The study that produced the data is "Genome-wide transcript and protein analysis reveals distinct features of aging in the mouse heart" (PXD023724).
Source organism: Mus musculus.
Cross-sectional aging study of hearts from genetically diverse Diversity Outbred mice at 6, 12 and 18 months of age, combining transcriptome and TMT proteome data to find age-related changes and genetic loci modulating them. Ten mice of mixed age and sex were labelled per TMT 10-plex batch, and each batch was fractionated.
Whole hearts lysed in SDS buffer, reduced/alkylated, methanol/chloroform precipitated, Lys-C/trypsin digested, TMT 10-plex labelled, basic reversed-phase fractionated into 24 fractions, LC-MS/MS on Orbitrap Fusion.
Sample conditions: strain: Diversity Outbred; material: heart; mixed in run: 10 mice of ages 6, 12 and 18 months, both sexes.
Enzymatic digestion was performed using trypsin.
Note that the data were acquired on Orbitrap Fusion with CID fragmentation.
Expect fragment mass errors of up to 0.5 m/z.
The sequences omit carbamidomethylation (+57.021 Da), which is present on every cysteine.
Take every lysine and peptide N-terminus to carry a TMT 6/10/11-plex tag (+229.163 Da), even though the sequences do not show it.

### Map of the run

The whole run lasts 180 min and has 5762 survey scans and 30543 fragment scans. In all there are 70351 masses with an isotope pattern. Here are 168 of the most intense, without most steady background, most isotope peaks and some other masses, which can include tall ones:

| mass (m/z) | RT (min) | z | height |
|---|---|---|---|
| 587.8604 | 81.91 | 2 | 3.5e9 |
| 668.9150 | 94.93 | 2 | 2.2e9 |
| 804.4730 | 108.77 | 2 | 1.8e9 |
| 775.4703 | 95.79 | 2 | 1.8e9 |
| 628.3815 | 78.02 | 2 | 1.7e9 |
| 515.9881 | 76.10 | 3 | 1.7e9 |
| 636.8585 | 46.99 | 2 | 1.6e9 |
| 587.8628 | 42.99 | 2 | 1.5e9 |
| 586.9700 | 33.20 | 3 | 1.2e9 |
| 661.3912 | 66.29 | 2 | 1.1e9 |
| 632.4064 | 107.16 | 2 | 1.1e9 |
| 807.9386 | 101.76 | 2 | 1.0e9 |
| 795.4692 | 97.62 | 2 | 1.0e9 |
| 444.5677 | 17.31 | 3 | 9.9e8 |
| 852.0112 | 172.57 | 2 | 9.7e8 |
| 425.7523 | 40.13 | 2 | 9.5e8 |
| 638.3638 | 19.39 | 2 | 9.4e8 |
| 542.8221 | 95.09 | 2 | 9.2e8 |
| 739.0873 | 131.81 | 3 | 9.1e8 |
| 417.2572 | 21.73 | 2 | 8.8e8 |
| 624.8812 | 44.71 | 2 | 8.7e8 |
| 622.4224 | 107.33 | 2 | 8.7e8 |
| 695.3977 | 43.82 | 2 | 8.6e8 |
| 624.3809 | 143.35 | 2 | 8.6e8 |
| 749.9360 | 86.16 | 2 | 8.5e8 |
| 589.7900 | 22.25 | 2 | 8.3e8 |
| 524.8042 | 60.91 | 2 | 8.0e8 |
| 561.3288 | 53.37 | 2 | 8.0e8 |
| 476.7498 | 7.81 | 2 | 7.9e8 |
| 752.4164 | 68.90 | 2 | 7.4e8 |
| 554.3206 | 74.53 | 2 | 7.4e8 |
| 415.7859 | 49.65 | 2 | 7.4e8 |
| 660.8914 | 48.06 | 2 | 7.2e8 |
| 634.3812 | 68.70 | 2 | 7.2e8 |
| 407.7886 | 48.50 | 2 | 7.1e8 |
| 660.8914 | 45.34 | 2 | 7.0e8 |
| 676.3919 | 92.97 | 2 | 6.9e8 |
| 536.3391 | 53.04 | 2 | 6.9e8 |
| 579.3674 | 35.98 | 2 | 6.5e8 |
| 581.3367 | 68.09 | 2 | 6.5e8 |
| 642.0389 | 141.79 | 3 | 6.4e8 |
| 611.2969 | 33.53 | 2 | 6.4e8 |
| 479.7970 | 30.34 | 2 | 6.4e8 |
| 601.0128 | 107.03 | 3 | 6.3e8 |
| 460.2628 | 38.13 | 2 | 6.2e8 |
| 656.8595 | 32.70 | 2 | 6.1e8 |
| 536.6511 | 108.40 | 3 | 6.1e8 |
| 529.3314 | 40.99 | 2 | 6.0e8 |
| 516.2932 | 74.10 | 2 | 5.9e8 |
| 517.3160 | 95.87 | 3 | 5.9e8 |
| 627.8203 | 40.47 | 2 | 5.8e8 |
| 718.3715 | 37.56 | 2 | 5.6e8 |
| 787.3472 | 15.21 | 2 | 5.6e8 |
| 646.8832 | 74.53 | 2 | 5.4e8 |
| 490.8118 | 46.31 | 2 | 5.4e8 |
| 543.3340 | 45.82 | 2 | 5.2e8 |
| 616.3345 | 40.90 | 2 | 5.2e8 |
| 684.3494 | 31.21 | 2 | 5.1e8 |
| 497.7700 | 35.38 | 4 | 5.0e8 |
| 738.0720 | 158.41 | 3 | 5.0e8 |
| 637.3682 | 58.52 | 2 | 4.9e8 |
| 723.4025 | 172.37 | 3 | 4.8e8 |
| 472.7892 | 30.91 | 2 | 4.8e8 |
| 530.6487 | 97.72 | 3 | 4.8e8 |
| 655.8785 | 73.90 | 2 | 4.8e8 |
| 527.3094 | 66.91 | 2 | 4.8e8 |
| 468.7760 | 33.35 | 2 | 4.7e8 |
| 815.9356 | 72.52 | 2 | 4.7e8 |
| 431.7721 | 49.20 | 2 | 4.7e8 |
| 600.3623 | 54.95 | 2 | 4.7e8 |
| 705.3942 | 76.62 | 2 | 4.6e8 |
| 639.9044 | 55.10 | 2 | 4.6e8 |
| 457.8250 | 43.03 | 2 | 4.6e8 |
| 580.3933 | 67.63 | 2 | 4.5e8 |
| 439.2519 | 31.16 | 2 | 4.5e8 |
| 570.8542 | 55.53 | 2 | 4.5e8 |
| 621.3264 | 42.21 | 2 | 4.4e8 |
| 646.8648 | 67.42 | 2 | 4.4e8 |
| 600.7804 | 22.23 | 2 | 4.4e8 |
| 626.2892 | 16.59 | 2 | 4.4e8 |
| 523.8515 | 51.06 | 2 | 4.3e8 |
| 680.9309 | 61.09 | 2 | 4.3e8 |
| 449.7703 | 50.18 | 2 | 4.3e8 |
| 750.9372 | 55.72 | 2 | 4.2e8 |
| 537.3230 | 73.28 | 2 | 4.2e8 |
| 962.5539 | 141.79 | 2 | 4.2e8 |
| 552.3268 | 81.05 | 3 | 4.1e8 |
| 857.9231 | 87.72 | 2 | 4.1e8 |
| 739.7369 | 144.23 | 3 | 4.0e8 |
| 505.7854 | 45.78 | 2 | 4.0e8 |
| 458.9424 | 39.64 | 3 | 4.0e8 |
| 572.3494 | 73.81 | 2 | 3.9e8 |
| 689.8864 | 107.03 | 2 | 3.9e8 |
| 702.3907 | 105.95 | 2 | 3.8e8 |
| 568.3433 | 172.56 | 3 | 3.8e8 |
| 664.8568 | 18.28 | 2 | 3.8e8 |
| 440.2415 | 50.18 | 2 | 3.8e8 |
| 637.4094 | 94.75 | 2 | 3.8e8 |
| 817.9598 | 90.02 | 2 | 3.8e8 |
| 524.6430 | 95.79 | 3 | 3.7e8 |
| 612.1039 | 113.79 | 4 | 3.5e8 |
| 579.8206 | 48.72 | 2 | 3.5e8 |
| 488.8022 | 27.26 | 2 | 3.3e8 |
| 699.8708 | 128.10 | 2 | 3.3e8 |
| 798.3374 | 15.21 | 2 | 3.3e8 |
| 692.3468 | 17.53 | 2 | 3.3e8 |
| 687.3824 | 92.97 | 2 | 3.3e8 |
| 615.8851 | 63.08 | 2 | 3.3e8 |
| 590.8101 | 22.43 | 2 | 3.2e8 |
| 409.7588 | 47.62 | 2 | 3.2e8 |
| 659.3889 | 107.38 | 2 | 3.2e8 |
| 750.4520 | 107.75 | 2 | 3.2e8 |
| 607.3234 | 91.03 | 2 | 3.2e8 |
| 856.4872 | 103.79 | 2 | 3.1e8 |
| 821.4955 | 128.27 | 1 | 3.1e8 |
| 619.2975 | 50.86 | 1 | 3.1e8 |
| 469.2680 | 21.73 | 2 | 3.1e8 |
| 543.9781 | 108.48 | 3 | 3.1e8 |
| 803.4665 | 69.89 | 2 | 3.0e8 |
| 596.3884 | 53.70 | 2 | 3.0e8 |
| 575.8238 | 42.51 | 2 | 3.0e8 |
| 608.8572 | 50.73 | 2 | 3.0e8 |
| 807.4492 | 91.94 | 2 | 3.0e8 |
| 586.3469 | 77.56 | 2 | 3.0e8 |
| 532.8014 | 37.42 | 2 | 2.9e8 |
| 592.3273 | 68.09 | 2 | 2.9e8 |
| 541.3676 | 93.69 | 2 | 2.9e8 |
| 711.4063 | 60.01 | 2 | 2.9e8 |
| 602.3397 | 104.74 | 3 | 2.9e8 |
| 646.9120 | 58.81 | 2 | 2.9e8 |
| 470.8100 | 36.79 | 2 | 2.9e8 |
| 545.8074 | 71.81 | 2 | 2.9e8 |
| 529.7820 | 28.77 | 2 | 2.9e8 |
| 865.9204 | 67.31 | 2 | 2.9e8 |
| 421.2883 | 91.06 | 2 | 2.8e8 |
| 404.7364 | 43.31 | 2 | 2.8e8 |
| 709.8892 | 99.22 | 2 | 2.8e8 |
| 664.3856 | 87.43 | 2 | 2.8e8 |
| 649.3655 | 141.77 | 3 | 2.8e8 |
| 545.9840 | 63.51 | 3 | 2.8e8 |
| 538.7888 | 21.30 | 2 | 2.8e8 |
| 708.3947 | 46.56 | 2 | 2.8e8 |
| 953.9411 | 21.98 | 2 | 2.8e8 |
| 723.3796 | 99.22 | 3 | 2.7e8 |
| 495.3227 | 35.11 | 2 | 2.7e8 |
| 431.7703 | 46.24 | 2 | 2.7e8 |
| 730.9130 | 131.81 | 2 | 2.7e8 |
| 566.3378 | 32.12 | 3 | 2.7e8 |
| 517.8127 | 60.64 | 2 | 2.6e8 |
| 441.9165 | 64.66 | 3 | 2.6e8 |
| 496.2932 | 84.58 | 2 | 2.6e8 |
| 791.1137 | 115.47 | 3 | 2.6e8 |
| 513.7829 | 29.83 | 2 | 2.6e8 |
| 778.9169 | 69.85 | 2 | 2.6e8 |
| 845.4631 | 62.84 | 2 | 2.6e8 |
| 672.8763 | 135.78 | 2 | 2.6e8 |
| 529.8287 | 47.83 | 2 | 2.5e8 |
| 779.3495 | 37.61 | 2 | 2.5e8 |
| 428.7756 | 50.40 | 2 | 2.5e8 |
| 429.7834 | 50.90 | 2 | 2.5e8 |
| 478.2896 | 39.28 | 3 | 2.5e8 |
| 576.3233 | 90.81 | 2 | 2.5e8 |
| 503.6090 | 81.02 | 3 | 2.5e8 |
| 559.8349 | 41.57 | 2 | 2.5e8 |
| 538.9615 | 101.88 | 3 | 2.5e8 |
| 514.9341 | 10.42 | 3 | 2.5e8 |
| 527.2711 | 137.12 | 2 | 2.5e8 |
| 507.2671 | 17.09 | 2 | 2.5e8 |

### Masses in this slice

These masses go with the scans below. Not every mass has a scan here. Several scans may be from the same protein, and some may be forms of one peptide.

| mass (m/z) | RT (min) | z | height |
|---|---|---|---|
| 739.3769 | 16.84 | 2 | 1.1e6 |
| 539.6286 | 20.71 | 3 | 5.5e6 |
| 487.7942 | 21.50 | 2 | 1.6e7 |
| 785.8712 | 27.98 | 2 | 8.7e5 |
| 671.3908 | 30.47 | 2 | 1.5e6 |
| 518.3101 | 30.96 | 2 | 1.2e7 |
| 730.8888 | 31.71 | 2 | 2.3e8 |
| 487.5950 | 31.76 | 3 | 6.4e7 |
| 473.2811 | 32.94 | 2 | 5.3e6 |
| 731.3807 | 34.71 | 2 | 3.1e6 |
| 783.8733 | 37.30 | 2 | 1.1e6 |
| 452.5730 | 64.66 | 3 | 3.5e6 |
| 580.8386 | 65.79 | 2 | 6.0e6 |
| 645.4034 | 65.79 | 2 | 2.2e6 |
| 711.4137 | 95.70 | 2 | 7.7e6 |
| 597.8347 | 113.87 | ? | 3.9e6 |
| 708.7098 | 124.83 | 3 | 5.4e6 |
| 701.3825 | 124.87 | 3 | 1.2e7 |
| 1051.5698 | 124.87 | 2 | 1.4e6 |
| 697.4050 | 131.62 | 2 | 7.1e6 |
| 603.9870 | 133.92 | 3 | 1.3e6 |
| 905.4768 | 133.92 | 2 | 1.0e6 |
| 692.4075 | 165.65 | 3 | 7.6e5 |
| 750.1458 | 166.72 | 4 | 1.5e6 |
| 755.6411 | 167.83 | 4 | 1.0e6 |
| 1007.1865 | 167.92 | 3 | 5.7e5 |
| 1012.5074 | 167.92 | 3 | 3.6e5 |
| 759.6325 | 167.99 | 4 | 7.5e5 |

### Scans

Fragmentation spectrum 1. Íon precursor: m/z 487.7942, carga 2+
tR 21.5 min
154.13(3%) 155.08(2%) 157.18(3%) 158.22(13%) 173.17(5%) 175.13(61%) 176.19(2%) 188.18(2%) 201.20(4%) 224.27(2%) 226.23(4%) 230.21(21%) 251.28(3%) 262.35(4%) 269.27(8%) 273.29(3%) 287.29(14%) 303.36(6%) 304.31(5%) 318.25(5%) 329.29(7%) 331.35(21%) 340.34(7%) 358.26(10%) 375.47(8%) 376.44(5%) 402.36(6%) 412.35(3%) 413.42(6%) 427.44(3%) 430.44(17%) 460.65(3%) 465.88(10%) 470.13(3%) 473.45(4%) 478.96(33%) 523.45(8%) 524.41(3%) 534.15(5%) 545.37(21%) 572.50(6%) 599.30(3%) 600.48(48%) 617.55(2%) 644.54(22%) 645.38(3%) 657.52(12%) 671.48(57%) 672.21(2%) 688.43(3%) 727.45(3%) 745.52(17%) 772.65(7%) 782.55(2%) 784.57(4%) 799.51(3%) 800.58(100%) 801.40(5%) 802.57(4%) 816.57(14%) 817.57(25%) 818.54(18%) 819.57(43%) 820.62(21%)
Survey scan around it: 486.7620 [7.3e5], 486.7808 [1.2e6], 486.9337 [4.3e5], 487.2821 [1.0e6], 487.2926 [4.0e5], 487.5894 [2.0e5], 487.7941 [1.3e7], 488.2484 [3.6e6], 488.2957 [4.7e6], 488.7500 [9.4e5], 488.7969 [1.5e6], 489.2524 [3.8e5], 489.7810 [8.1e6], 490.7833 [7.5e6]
Likeliest peptide: TVGLAER
P(correct): 0.55
Other contenders: n/a
Matched peaks: y1 at 175.13 | y3 at 375.47 | y5 at 545.37 | y5(2+) at 273.29 | y6 at 644.54 | b1 at 331.35 | b2 at 430.44 | b4 at 600.48 | b5 at 671.48 | b6 at 800.58 | y1-H2O at 157.18 | y1-NH3 at 158.22 | y2-NH3 at 287.29 | y3-NH3 at 358.26 | b2-H2O at 412.35 | b6-H2O at 782.55 | a1 at 303.36 | a2 at 402.36 | a4 at 572.50 | prec-H2O(2+) at 478.96 | y6 isotope at 645.38 | b6 isotope at 801.40

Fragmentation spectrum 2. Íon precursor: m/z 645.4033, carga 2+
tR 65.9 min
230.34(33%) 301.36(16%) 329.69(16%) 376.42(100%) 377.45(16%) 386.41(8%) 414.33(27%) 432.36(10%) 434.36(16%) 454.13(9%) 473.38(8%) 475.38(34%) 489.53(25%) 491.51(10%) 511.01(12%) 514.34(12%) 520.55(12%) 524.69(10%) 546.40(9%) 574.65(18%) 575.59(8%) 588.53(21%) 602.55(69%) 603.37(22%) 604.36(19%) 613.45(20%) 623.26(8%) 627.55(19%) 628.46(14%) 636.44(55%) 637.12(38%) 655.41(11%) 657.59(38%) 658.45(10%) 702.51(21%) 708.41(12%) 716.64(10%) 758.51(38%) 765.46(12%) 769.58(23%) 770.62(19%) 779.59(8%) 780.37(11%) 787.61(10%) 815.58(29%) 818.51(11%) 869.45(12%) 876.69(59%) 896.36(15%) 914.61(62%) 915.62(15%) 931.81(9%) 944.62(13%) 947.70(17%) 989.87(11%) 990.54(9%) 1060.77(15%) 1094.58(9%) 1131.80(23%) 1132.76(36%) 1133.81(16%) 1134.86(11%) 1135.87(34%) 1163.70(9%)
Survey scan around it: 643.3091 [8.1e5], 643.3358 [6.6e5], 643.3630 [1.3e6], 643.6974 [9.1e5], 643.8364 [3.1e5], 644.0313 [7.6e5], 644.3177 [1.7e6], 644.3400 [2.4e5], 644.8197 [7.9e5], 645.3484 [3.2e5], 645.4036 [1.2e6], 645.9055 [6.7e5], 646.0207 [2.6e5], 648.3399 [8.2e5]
Likeliest peptide: AICQLVK
P(correct): 0.99
Other contenders: n/a
Matched peaks: y1 at 376.42 | y2 at 475.38 | y3 at 588.53 | y4 at 716.64 | y5 at 876.69 | b1 at 301.36 | b2 at 414.33 | b4 at 702.51 | b5 at 815.58 | b6 at 914.61 | a2 at 386.41 | a3 at 546.40 | a5 at 787.61 | prec-H2O(2+) at 636.44 | y1 isotope at 377.45 | b6 isotope at 915.62

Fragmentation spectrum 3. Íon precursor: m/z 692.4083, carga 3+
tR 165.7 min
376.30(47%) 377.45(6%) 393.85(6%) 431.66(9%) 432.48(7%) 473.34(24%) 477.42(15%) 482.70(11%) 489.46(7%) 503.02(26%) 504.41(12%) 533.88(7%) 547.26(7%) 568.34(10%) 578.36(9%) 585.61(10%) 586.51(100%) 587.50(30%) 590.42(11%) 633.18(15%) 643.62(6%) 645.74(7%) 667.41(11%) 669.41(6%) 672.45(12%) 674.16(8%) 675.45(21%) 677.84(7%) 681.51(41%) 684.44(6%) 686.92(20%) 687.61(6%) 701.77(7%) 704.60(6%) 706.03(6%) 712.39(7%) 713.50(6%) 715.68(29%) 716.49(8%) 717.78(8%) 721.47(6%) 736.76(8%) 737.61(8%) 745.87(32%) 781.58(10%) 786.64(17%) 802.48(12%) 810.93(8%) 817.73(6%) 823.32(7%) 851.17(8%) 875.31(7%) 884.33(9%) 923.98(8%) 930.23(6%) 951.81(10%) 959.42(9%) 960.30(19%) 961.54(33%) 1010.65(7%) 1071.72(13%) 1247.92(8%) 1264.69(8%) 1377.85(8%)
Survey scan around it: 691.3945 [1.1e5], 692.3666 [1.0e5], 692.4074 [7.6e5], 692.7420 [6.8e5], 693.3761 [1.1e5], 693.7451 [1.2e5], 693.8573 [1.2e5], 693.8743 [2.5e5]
Likeliest peptide: none found

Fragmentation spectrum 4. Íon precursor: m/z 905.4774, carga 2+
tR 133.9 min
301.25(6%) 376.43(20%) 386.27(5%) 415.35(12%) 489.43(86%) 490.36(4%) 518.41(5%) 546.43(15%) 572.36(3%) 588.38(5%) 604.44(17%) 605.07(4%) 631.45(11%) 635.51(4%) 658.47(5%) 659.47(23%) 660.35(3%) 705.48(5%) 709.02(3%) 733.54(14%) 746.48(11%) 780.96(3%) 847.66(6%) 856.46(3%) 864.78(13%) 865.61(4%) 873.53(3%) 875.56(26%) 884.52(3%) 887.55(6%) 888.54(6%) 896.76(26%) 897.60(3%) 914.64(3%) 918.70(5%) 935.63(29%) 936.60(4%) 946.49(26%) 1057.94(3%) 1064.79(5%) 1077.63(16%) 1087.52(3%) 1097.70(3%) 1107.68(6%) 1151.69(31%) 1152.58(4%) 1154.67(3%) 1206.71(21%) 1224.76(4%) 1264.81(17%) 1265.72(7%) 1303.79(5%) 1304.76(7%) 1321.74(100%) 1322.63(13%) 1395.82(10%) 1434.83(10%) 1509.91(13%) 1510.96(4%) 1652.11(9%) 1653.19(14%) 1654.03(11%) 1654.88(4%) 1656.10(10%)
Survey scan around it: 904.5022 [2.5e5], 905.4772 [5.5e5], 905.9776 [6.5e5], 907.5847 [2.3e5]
Likeliest peptide: ANMLSEAMEDLK
P(correct): 0.99
Other contenders: n/a
Matched peaks: y1 at 376.43 | y2 at 489.43 | y3 at 604.44 | y4 at 733.54 | y6 at 935.63 | y7 at 1064.79 | y8 at 1151.69 | y9 at 1264.81 | y10 at 1395.82 | y11 at 1509.91 | b1 at 301.25 | b2 at 415.35 | b3 at 546.43 | b4 at 659.47 | b5 at 746.48 | b6 at 875.56 | b7 at 946.49 | b8 at 1077.63 | b9 at 1206.71 | b10 at 1321.74 | b11 at 1434.83 | b10-H2O at 1303.79 | b10-NH3 at 1304.76 | a3 at 518.41 | a4 at 631.45 | prec-H2O(2+) at 896.76 | y2 isotope at 490.36 | b4 isotope at 660.35 | y6 isotope at 936.60 | y8 isotope at 1152.58 | y9 isotope at 1265.72 | b10 isotope at 1322.63 | y11 isotope at 1510.96

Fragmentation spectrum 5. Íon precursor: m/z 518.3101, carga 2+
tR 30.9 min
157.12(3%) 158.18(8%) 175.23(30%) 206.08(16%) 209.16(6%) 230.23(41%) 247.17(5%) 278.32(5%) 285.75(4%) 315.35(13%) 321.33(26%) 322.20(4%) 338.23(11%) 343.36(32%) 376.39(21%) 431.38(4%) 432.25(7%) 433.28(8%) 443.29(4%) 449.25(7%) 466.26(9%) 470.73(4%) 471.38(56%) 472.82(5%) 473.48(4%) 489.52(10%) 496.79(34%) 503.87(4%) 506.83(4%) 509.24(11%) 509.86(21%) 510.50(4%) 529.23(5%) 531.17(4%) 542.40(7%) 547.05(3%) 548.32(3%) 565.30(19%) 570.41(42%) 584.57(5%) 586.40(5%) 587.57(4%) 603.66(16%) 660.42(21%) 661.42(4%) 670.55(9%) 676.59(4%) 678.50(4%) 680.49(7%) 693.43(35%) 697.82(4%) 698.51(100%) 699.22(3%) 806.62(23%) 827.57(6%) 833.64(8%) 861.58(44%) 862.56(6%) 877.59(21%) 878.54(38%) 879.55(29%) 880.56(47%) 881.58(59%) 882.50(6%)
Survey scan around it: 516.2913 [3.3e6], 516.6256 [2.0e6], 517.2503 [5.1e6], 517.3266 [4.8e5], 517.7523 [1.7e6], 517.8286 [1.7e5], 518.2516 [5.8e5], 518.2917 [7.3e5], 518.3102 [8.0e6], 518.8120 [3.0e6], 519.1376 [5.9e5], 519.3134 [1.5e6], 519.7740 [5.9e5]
Likeliest peptide: QLVAGYR
P(correct): 0.95
Other contenders: n/a
Matched peaks: y1 at 175.23 | y2 at 338.23 | y4 at 466.26 | y5 at 565.30 | y6 at 678.50 | b2 at 471.38 | b3 at 570.41 | b5 at 698.51 | b6 at 861.58 | y1-H2O at 157.12 | y1-NH3 at 158.18 | y4-NH3 at 449.25 | y5-NH3 at 548.32 | y6-H2O at 660.42 | b5-H2O at 680.49 | a2 at 443.29 | a3 at 542.40 | a5 at 670.55 | prec-H2O(2+) at 509.24 | b6 isotope at 862.56

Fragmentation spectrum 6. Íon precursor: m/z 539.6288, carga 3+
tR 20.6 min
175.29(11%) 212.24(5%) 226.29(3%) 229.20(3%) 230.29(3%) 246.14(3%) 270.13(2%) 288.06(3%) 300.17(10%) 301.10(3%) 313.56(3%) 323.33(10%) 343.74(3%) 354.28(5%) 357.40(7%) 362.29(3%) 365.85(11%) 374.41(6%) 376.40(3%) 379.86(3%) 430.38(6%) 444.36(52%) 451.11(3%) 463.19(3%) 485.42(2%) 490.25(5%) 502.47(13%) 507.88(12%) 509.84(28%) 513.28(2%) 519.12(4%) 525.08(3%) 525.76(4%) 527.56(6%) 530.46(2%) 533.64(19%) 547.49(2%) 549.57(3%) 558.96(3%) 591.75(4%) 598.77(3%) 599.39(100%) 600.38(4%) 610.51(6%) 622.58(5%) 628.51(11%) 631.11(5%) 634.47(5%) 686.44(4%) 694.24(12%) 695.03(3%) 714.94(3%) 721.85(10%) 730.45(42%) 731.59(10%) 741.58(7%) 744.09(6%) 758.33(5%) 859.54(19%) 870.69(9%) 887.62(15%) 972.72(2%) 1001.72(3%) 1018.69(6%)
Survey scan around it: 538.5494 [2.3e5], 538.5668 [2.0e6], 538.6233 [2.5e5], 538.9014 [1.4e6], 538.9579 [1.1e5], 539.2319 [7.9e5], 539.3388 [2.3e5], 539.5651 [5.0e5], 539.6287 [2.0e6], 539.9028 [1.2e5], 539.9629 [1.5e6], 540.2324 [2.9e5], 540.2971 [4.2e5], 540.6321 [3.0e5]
Likeliest peptide: RASTIEMPQQAR
P(correct): 0.99
Other contenders: n/a
Matched peaks: y1 at 175.29 | y3 at 374.41 | y4 at 502.47 | y5 at 599.39 | y5(2+) at 300.17 | y6 at 730.45 | y6(2+) at 365.85 | y7 at 859.54 | y7(2+) at 430.38 | y8 at 972.72 | b4(2+) at 323.33 | b5(2+) at 379.86 | b6 at 887.62 | b6(2+) at 444.36 | b7 at 1018.69 | b7(2+) at 509.84 | b9(2+) at 622.58 | b10(2+) at 686.44 | b11(2+) at 721.85 | b4-NH3 at 628.51 | b5-NH3 at 741.58 | y5 isotope at 600.38 | y6 isotope at 731.59

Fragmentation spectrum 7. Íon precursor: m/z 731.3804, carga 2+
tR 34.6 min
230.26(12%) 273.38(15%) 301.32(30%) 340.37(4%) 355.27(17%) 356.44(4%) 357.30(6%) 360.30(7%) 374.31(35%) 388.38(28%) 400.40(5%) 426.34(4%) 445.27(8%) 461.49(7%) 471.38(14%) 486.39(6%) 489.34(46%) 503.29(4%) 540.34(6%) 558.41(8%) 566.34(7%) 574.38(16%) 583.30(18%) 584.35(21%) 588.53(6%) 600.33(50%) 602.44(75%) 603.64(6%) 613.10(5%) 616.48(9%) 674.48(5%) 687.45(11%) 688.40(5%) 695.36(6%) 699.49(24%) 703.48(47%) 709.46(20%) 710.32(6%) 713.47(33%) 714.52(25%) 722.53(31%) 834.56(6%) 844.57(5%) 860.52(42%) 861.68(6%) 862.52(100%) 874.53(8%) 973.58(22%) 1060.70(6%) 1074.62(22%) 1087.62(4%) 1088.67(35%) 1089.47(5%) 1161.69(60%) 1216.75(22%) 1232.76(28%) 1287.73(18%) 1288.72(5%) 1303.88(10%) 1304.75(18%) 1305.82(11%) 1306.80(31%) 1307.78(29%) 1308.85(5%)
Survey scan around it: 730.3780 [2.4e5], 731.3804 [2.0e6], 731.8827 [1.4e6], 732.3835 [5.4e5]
Likeliest peptide: ASTIEMPQ(+0.98)QAR
P(correct): 0.70
Other contenders: ASTIEMPQQ(+0.98)AR (0.25)
These differ only in where the modification sits.
Matched peaks (top candidate): y3 at 374.31 | y4 at 503.29 | y5 at 600.33 | y7 at 860.52 | y8 at 973.58 | y9 at 1074.62 | y10 at 1161.69 | b1 at 301.32 | b2 at 388.38 | b3 at 489.34 | b4 at 602.44 | b6 at 862.52 | b8 at 1088.67 | b9 at 1216.75 | b10 at 1287.73 | y3-NH3 at 357.30 | y4-NH3 at 486.39 | y5-NH3 at 583.30 | b3-H2O at 471.38 | b4-H2O at 584.35 | b5-H2O at 713.47 | b6-H2O at 844.57 | a1 at 273.38 | a2 at 360.30 | a3 at 461.49 | a4 at 574.38 | a6 at 834.56 | a8 at 1060.70 | prec-H2O(2+) at 722.53 | y7 isotope at 861.68 | b10 isotope at 1288.72

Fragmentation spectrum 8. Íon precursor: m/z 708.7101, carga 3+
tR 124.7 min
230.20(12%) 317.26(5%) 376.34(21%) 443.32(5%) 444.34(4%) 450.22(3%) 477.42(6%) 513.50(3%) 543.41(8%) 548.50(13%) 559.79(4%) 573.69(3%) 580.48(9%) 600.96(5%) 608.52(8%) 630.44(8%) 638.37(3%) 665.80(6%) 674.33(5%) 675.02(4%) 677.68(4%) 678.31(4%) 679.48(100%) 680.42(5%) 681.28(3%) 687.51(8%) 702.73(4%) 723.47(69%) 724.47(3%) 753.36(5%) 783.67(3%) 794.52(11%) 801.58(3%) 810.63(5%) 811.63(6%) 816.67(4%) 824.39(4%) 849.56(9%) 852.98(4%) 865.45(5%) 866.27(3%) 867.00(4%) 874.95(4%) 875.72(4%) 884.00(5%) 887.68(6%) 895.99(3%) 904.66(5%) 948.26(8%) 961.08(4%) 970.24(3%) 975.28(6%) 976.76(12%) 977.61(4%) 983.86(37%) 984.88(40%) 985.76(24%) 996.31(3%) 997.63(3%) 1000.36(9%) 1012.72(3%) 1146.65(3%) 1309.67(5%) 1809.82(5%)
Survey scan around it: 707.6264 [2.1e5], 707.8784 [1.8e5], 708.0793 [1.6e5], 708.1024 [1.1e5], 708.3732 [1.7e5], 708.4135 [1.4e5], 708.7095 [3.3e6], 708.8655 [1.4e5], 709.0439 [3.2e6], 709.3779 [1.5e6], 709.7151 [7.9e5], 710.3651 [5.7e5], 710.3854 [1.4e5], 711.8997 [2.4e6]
Likeliest peptide: SQYLQFQLADMATK plus a sodium ion in place of a proton (+21.982 Da), site not determined
P(correct): 0.90
Other contenders: n/a
Matched peaks: y1 at 376.34 | y2 at 477.42 | y3 at 548.50 | y4 at 679.48 | y6 at 887.68 | y9(2+) at 638.37 | y13(2+) at 904.66 | b1 at 317.26 | b3 at 608.52 | b5 at 849.56 | b10(2+) at 723.47 | b12(2+) at 824.39 | b13(2+) at 874.95 | y2-H2O(2+) at 230.20 | a3 at 580.48 | y4 isotope at 680.42

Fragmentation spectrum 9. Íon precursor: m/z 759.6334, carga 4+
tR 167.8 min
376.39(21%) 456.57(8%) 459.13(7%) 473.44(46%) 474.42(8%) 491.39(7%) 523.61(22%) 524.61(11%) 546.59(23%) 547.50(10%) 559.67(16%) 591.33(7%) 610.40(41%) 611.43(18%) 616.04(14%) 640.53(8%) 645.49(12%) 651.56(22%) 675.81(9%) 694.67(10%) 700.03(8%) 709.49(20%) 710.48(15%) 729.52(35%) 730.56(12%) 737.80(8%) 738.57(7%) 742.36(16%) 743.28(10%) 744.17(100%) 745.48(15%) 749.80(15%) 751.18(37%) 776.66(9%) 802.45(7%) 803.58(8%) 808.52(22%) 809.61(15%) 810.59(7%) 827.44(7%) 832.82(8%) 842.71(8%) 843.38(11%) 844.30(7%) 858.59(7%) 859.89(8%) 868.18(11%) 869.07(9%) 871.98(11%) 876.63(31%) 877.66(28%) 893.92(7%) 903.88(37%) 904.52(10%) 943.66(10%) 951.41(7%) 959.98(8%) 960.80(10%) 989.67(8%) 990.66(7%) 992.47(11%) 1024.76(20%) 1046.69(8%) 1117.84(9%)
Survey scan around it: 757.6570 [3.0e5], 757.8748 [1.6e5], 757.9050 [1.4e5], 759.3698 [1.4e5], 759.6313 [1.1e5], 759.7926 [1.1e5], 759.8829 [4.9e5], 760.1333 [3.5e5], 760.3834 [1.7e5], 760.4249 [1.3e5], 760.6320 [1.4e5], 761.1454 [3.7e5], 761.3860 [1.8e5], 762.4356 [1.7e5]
Likeliest peptide: LISGEFIGALAMSEPNAGSDVVSM(+15.99)K with a calcium ion in place of two protons (+37.947 Da) (unlocalised)
P(correct): 0.90
Other contenders: n/a
Matched peaks: y1 at 376.39 | y3 at 610.40 | y4 at 709.49 | y5 at 808.52 | y13(2+) at 802.45 | y14(2+) at 868.18 | y15(2+) at 903.88 | y16(2+) at 959.98 | b5 at 729.52 | b6 at 876.63 | b7 at 989.67 | b8 at 1046.69 | b9 at 1117.84 | b6-H2O at 858.59 | y3 isotope at 611.43 | b5 isotope at 730.56 | y5 isotope at 809.61

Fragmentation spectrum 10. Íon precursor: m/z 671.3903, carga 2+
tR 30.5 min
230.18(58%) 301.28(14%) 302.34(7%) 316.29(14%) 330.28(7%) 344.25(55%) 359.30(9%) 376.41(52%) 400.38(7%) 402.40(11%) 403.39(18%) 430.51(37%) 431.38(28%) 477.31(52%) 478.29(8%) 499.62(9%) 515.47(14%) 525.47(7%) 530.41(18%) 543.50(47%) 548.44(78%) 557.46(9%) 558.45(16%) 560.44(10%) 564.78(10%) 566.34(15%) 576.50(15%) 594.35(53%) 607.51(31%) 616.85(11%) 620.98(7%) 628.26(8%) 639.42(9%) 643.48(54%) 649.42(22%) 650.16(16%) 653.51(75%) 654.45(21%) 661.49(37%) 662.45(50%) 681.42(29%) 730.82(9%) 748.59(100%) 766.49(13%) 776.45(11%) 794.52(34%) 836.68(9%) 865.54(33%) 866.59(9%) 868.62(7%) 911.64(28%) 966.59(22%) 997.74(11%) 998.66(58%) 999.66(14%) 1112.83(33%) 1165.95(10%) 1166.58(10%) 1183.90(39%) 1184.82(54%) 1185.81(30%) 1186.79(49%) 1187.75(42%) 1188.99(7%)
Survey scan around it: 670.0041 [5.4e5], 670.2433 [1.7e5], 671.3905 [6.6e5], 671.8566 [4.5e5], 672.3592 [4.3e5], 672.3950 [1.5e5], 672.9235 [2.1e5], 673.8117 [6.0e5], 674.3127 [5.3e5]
Likeliest peptide: NSYSIATK
P(correct): 0.99
Other contenders: n/a
Matched peaks: y1 at 376.41 | y2 at 477.31 | y3 at 548.44 | y4 at 661.49 | y5 at 748.59 | y6 at 911.64 | y7 at 998.66 | b1 at 344.25 | b3 at 594.35 | b4 at 681.42 | b5 at 794.52 | b6 at 865.54 | b7 at 966.59 | y1-NH3 at 359.30 | y3-H2O at 530.41 | b3-H2O at 576.50 | b5-H2O at 776.45 | a1 at 316.29 | a2 at 403.39 | a3 at 566.34 | a5 at 766.49 | prec-H2O(2+) at 662.45 | y2 isotope at 478.29 | b6 isotope at 866.59 | y7 isotope at 999.66

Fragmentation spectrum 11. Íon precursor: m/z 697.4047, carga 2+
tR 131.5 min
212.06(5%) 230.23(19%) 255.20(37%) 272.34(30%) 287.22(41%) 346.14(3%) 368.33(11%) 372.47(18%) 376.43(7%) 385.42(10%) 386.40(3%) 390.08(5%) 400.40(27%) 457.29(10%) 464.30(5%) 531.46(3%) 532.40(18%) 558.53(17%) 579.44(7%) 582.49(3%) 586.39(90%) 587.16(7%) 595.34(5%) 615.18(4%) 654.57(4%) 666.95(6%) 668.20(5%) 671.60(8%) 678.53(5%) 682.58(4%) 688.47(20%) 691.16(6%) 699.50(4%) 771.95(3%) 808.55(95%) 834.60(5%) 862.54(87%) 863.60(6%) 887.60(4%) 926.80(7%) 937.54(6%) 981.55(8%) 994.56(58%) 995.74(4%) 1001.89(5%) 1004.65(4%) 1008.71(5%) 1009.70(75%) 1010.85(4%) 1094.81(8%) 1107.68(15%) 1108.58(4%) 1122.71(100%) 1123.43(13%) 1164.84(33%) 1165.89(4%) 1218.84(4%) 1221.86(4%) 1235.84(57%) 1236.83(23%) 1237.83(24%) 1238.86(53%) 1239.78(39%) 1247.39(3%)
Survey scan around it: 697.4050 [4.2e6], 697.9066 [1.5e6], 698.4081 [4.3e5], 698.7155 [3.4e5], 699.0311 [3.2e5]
Likeliest peptide: GLGELYFLPR
P(correct): 0.99
Other contenders: n/a
Matched peaks: y2 at 272.34 | y3 at 385.42 | y4 at 532.40 | y6 at 808.55 | y7 at 937.54 | y8 at 994.56 | y9 at 1107.68 | b1 at 287.22 | b2 at 400.40 | b3 at 457.29 | b4 at 586.39 | b5 at 699.50 | b6 at 862.54 | b7 at 1009.70 | b8 at 1122.71 | y2-NH3 at 255.20 | y3-NH3 at 368.33 | a2 at 372.47 | a4 at 558.53 | a6 at 834.60 | prec-H2O(2+) at 688.47 | y3 isotope at 386.40 | b6 isotope at 863.60 | y8 isotope at 995.74 | b7 isotope at 1010.85 | y9 isotope at 1108.58

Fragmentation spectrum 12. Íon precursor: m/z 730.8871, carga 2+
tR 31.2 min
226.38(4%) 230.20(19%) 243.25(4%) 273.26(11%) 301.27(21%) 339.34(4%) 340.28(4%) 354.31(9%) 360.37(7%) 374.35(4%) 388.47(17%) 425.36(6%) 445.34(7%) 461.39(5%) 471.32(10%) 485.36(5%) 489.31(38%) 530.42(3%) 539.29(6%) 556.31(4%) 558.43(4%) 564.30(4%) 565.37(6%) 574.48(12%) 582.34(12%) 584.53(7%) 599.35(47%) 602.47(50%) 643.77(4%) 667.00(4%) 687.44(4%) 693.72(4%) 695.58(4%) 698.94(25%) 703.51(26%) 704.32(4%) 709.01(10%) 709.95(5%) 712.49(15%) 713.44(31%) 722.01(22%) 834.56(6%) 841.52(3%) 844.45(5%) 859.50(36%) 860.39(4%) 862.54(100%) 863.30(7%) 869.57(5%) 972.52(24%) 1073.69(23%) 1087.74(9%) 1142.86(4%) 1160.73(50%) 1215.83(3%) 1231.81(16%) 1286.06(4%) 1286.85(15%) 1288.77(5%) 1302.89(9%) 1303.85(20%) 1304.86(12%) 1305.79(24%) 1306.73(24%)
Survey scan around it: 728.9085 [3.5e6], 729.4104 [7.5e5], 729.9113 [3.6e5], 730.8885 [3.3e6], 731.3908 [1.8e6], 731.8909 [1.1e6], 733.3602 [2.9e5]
Against scan 6, this peptide measures about 156.10 Da lighter. Recurring here: scan 6's y3, y5, y7 and y8. Shifted by that mass: scan 6's b7 to 862.54 (b6 here).
Likeliest peptide: ASTIEMPQQAR
P(correct): 0.99
Other contenders: n/a
Matched peaks: y3 at 374.35 | y5 at 599.35 | y7 at 859.50 | y8 at 972.52 | y9 at 1073.69 | y10 at 1160.73 | b1 at 301.27 | b2 at 388.47 | b3 at 489.31 | b4 at 602.47 | b6 at 862.54 | b8 at 1087.74 | b9 at 1215.83 | b10 at 1286.85 | y4-NH3 at 485.36 | y5-NH3 at 582.34 | y7-H2O at 841.52 | b3-H2O at 471.32 | b4-H2O at 584.53 | b6-H2O at 844.45 | a1 at 273.26 | a2 at 360.37 | a3 at 461.39 | a4 at 574.48 | a5 at 703.51 | a6 at 834.56 | b5-H2O or y6-NH3 at 713.44 | prec-H2O(2+) at 722.01 | y7 isotope at 860.39

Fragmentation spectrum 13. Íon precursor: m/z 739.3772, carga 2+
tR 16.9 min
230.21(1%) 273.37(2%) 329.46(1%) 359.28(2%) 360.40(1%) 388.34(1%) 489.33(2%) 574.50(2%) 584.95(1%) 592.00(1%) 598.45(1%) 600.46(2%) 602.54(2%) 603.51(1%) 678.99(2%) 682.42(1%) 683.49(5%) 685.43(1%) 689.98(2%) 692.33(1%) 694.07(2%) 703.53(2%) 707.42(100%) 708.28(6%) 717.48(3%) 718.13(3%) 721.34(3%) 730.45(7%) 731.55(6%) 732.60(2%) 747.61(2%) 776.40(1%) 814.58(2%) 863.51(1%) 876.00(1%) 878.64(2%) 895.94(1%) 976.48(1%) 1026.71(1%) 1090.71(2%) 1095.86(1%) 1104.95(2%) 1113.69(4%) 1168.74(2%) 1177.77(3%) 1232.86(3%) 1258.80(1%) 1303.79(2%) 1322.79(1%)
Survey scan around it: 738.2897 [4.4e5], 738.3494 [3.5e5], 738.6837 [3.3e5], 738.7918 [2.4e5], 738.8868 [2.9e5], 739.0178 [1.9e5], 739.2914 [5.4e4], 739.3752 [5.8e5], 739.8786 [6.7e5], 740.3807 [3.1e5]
Likeliest peptide: ASTIEM(+15.99)PQ(+0.98)QAR
P(correct): 0.60
Other contenders: ASTIEM(+15.99)PQQ(+0.98)AR (0.25)
These differ only in where the modification sits.
Matched peaks (top candidate): y10 at 1177.77 | b9 at 1232.86

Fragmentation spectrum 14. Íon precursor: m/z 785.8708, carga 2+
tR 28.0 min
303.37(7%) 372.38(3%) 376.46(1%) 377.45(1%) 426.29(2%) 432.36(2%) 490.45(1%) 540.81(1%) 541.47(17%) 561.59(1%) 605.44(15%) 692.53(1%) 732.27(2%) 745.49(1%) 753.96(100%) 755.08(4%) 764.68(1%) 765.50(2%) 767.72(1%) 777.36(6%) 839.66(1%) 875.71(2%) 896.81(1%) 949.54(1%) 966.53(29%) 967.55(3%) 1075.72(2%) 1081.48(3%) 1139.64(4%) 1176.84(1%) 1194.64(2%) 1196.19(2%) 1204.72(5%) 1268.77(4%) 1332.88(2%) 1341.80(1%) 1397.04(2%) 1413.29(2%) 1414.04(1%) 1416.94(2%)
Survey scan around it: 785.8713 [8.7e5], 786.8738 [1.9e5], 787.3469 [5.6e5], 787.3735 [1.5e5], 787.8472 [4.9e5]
Likeliest peptide: M(+15.99)IDSFGNEEQR
P(correct): 0.99
Other contenders: n/a
Matched peaks: y2 at 303.37 | y3 at 432.36 | y6 at 732.27 | y8 at 966.53 | y9 at 1081.48 | y9(2+) at 541.47 | b3 at 605.44 | b8 at 1139.64 | b9 at 1268.77 | y8 isotope at 967.55

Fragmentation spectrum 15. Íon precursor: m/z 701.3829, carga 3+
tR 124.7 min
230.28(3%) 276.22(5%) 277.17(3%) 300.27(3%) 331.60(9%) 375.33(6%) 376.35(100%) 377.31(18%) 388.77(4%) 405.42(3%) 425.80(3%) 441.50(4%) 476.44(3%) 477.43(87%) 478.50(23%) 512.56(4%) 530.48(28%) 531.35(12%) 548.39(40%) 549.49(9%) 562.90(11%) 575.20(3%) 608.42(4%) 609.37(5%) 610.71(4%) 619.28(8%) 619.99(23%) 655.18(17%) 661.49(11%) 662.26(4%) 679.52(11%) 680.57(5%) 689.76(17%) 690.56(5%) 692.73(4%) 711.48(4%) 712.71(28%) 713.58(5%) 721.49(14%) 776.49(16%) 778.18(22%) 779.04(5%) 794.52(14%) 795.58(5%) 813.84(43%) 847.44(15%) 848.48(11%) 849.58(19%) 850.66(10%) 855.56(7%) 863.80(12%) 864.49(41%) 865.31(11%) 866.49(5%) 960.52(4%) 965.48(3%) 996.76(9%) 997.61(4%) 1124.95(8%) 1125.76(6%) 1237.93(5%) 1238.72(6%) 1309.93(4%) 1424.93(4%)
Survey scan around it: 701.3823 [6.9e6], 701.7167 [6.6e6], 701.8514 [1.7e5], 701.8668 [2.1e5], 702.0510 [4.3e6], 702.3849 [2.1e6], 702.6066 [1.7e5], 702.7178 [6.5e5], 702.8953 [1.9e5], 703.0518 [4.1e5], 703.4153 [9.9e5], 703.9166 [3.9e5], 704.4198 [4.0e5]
Relative to scan 8, this peptide measures about 21.98 Da lighter. Recurring here: that scan's b3, b5, y1, y2, y3 and y4. Moved by the same mass, divided by the ion's charge: scan 8's b10(2+) to 712.71, b12(2+) to 813.84, b13(2+) to 863.80.
Likeliest peptide: SQYLQFQLADMATK
P(correct): 0.99
Other contenders: n/a
Matched peaks: y1 at 376.35 | y2 at 477.43 | y3 at 548.39 | y4 at 679.52 | y5 at 794.52 | b3 at 608.42 | b4 at 721.49 | b5 at 849.58 | b7(2+) at 562.90 | b9(2+) at 655.18 | b10(2+) at 712.71 | b11(2+) at 778.18 | b12(2+) at 813.84 | b13(2+) at 863.80 | y3-H2O at 530.48 | y4-H2O at 661.49 | y5-H2O at 776.49 | y6-H2O at 847.44 | y1 isotope at 377.31 | y2 isotope at 478.50 | y3-H2O isotope at 531.35 | y3 isotope at 549.49 | y4 isotope at 680.57 | y5 isotope at 795.58 | b5 isotope at 850.66

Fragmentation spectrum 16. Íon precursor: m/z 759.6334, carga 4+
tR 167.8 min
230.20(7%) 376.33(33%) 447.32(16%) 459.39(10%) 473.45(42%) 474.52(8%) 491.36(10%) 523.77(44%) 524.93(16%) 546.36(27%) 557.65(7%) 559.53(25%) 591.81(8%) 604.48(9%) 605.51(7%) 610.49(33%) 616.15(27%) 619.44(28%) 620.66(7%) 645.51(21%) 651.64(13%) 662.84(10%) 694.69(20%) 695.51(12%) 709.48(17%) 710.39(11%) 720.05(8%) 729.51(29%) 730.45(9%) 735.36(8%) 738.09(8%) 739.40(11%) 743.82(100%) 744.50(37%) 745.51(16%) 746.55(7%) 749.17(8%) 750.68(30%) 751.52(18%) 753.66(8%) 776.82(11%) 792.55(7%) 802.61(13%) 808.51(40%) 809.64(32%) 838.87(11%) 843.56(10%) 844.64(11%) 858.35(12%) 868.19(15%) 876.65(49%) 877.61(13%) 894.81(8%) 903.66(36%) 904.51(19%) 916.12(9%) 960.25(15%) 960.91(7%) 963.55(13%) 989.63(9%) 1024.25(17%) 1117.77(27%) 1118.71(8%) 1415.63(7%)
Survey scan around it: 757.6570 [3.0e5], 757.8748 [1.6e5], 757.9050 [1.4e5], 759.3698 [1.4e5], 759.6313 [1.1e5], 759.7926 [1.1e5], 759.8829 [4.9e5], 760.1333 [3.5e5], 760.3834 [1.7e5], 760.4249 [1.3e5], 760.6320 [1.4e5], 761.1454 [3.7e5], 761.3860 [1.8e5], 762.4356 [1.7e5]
The same precursor as scan 9 and at about the same time. The peaks in common include that scan's y1, y3, y4, y5, y13(2+), y14(2+), y15(2+) and y16(2+).
Likeliest peptide: LISGEFIGALAMSEPNAGSDVVSM(+15.99)K, carrying a calcium ion in place of two protons (+37.947 Da) at an undetermined site
P(correct): 0.90
Other contenders: n/a
Matched peaks: y1 at 376.33 | y3 at 610.49 | y4 at 709.48 | y5 at 808.51 | y11(2+) at 694.69 | y13(2+) at 802.61 | y14(2+) at 868.19 | y15(2+) at 903.66 | y16(2+) at 960.25 | y18(2+) at 1024.25 | b5 at 729.51 | b6 at 876.65 | b7 at 989.63 | b9 at 1117.77 | b9(2+) at 559.53 | b10(2+) at 616.15 | b11(2+) at 651.64 | b5 isotope at 730.45 | b6 isotope at 877.61 | b9 isotope at 1118.71

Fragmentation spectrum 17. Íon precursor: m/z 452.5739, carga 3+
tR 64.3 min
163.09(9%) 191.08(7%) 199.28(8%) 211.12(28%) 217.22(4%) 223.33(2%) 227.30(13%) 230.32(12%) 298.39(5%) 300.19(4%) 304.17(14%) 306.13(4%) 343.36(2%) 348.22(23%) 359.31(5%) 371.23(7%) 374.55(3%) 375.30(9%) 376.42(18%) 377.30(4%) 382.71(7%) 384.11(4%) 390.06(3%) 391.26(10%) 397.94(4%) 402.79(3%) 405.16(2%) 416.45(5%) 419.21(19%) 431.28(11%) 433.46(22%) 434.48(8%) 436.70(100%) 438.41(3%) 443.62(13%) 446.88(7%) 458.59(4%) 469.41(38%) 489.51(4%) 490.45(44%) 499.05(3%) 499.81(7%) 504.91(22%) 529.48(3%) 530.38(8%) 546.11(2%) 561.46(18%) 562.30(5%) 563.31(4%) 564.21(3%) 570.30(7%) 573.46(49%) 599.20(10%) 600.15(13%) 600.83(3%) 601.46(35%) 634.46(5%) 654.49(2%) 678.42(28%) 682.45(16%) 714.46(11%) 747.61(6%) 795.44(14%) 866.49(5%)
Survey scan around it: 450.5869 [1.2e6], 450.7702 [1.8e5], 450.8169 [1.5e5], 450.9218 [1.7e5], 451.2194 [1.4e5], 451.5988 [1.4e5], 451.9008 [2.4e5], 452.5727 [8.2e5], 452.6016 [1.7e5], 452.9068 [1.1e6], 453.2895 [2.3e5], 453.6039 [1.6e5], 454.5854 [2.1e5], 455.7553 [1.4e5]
Likeliest peptide: M(+15.99)LM(+15.99)NDNK
P(correct): 0.55
Other contenders: n/a
Matched peaks: y1 at 376.42 | y1-NH3 at 359.31

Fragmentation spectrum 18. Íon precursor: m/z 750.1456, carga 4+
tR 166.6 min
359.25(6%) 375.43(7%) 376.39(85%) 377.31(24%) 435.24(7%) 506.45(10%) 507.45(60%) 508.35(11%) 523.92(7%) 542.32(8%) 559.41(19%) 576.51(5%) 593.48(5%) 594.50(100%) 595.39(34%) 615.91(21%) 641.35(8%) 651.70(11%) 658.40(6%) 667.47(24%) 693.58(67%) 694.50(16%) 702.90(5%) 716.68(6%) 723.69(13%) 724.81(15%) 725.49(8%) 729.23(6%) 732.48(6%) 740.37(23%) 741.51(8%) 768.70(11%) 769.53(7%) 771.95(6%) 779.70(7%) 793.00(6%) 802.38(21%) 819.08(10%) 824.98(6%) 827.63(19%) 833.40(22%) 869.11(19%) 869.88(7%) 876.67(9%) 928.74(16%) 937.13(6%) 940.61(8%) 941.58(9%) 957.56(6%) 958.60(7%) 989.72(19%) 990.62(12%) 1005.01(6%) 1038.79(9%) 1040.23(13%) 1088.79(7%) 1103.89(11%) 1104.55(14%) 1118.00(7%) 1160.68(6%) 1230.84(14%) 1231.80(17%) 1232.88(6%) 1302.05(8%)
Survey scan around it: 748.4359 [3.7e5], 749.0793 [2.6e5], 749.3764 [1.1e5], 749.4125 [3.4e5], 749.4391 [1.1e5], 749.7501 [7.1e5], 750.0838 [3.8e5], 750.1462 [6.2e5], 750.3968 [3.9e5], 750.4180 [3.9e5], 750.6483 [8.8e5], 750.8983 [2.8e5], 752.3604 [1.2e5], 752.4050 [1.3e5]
Against scan 9, this peptide measures about 37.95 Da lighter. The peaks in common include scan 9's b6, b7 and y1.
Likeliest peptide: LISGEFIGALAM(+15.99)SEPNAGSDVVSMK
P(correct): 0.90
Other contenders: n/a
Matched peaks: y1 at 376.39 | y2 at 507.45 | y3 at 594.50 | y4 at 693.58 | y11(2+) at 667.47 | b6 at 876.67 | b7 at 989.72 | b9(2+) at 559.41 | b10 at 1230.84 | b11(2+) at 651.70 | b13(2+) at 768.70 | b14(2+) at 833.40 | b20(2+) at 1103.89 | y3-H2O at 576.51 | y1 isotope at 377.31 | y2 isotope at 508.35 | y3 isotope at 595.39 | y4 isotope at 694.50 | b7 isotope at 990.62

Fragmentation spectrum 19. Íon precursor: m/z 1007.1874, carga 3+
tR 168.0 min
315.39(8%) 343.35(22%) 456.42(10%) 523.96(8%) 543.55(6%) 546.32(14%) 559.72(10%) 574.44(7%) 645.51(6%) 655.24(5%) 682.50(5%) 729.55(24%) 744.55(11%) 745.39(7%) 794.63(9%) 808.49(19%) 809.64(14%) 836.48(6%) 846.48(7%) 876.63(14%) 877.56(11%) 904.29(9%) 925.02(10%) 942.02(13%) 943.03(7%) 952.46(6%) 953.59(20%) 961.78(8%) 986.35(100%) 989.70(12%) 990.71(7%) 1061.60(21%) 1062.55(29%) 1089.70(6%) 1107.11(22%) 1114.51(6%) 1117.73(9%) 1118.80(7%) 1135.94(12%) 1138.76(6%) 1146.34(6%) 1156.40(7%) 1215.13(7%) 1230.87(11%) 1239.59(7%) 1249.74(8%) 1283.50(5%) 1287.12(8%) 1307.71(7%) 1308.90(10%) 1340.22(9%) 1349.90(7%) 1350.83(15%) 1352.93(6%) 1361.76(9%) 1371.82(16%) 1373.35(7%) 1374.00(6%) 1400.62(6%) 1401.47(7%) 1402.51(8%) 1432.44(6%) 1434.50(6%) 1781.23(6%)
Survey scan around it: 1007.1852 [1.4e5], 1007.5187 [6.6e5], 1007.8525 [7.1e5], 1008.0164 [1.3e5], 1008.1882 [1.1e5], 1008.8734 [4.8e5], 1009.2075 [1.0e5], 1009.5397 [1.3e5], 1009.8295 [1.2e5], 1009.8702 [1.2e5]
Compared with scan 18, the neutral mass is about 21.99 Da heavier. Recurring here: scan 18's b6, b7, b9(2+) and b10.
Likeliest peptide: LISGEFIGALAMSEPNAGSDVVSM(+15.99)K + a sodium ion in place of a proton (+21.982 Da) (site open)
P(correct): 0.90
Other contenders: n/a
Matched peaks: y5 at 808.49 | y9 at 1138.76 | y11 at 1349.90 | y13(2+) at 794.63 | y20(2+) at 1146.34 | b1 at 343.35 | b2 at 456.42 | b3 at 543.55 | b5 at 729.55 | b6 at 876.63 | b7 at 989.70 | b9 at 1117.73 | b9(2+) at 559.72 | b10 at 1230.87 | b21(2+) at 1156.40 | a1 at 315.39 | a7 at 961.78 | a9 at 1089.70 | b7 isotope at 990.71 | b9 isotope at 1118.80

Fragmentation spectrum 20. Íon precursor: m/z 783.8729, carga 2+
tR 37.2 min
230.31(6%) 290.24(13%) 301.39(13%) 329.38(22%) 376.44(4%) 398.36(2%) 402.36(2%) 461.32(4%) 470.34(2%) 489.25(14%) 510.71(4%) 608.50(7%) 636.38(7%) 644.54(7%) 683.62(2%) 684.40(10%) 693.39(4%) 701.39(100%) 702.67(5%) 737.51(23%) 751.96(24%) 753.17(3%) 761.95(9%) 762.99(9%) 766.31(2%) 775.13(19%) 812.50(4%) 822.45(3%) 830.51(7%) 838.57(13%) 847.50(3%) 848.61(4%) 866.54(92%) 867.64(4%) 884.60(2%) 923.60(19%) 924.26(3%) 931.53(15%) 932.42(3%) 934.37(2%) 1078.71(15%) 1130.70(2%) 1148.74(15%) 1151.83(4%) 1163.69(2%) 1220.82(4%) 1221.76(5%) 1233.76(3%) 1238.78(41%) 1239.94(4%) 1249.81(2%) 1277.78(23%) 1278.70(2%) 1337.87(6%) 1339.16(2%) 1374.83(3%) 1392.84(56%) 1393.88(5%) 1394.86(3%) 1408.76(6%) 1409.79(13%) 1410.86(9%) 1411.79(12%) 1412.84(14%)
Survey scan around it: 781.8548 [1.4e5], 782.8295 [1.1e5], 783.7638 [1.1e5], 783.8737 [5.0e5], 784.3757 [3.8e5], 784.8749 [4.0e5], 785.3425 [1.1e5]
Likeliest peptide: VCFTEGPQEDR
P(correct): 0.99
Other contenders: n/a
Matched peaks: y2 at 290.24 | y5 at 644.54 | y6 at 701.39 | y7 at 830.51 | y8 at 931.53 | y9 at 1078.71 | y10 at 1238.78 | b1 at 329.38 | b2 at 489.25 | b3 at 636.38 | b4 at 737.51 | b5 at 866.54 | b6 at 923.60 | b8 at 1148.74 | b9 at 1277.78 | b10 at 1392.84 | y3-NH3 at 402.36 | y6-NH3 at 684.40 | y7-H2O at 812.50 | b5-H2O at 848.61 | b8-H2O at 1130.70 | b10-H2O at 1374.83 | a1 at 301.39 | a2 at 461.32 | a3 at 608.50 | a5 at 838.57 | a9 at 1249.81 | prec-H2O(2+) at 775.13 | b5 isotope at 867.64 | y8 isotope at 932.42 | y10 isotope at 1239.94 | b9 isotope at 1278.70 | b10 isotope at 1393.88

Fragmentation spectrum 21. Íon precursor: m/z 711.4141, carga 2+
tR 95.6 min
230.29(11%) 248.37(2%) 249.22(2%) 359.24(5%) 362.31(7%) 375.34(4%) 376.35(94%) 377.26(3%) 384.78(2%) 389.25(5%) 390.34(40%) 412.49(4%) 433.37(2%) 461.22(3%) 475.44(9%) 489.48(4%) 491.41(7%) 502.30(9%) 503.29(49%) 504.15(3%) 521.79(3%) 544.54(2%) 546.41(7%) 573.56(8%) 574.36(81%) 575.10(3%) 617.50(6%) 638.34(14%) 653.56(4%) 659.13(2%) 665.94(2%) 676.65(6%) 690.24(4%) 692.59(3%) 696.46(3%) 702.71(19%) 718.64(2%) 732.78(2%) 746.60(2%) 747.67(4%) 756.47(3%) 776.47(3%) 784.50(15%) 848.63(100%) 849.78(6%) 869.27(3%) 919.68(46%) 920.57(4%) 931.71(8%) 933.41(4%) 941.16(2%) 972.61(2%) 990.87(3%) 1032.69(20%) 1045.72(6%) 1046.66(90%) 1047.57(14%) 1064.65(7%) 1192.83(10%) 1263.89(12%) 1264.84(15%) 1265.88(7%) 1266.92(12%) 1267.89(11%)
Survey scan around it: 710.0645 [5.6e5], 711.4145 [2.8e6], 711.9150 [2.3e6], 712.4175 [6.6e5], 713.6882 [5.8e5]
Likeliest peptide: CIAPIFDK
P(correct): 0.99
Other contenders: n/a
Matched peaks: y1 at 376.35 | y2 at 491.41 | y3 at 638.34 | y5 at 848.63 | y6 at 919.68 | y7 at 1032.69 | b1 at 390.34 | b2 at 503.29 | b3 at 574.36 | b5 at 784.50 | b6 at 931.71 | b7 at 1046.66 | y1-NH3 at 359.24 | b4-H2O at 653.56 | a1 at 362.31 | a2 at 475.44 | a3 at 546.41 | prec-H2O(2+) at 702.71 | y1 isotope at 377.26 | b2 isotope at 504.15 | y5 isotope at 849.78 | y6 isotope at 920.57 | b7 isotope at 1047.57

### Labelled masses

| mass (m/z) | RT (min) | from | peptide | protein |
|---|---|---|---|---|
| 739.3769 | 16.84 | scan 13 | ASTIEM(+15.99)PQ(+0.98)QAR (site uncertain) | Pln |
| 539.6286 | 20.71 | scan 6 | RASTIEMPQQAR | Pln |
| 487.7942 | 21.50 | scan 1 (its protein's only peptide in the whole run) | TVGLAER (uncertain) | Acad11, if the peptide is right (rests on one peptide) |
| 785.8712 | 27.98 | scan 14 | M(+15.99)IDSFGNEEQR | Acad8 |
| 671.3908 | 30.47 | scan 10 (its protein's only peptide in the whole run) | NSYSIATK | Adgrf5 (rests on one peptide) |
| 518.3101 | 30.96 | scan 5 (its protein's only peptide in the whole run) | QLVAGYR | Nol4 (or a close relative) (rests on one peptide) |
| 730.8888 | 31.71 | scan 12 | ASTIEMPQQAR | Pln |
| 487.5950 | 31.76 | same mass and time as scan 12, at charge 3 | ASTIEMPQQAR | Pln |
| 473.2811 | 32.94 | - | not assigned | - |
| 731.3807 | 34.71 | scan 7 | ASTIEMPQ(+0.98)QAR (site uncertain) | Pln |
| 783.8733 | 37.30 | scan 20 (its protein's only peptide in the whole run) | VCFTEGPQEDR | CEFIP (rests on one peptide) |
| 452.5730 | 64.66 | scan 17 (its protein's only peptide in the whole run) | M(+15.99)LM(+15.99)NDNK (uncertain) | Efhc1, if the peptide is right (rests on one peptide) |
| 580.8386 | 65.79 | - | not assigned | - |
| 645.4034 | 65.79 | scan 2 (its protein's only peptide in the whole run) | AICQLVK | Wdr37 (rests on one peptide) |
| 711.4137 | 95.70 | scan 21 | CIAPIFDK | Mypn |
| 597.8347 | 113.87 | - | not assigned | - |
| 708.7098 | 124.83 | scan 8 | SQYLQFQLADMATK and a sodium ion in place of a proton (+21.982 Da), position not fixed by the fragments | Acad8 |
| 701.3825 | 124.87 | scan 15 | SQYLQFQLADMATK | Acad8 |
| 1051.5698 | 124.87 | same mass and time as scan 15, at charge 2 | SQYLQFQLADMATK | Acad8 |
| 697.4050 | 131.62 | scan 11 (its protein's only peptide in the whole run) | GLGELYFLPR | Mars2 (rests on one peptide) |
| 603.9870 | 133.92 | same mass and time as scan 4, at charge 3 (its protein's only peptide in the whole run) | ANMLSEAMEDLK | Ccdc141 (rests on one peptide) |
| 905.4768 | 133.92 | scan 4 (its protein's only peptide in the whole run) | ANMLSEAMEDLK | Ccdc141 (rests on one peptide) |
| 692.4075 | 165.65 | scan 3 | not assigned | - |
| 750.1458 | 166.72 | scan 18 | LISGEFIGALAM(+15.99)SEPNAGSDVVSMK | Ivd |
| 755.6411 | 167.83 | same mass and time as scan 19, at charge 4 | LISGEFIGALAMSEPNAGSDVVSM(+15.99)K with a sodium ion in place of a proton (+21.982 Da); the site is not settled | Ivd |
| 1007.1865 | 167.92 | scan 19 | LISGEFIGALAMSEPNAGSDVVSM(+15.99)K with a sodium ion in place of a proton (+21.982 Da) (unlocalised) | Ivd |
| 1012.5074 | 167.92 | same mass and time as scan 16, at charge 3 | LISGEFIGALAMSEPNAGSDVVSM(+15.99)K + a calcium ion in place of two protons (+37.947 Da) (site open) | Ivd |
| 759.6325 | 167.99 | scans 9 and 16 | LISGEFIGALAMSEPNAGSDVVSM(+15.99)K plus a calcium ion in place of two protons (+37.947 Da), site not determined | Ivd |

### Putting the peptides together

- Scans 6, 7, 12 and 13: 2 peptides of Phospholamban (Pln, P61014). These scans cover residues 14-25 of its 52 residues.
- Scans 8, 14 and 15: 2 peptides of Isobutyryl-CoA dehydrogenase, mitochondrial (Acad8, Q9D7B6). These scans cover residues 130-140 and 310-323 of its 413 residues.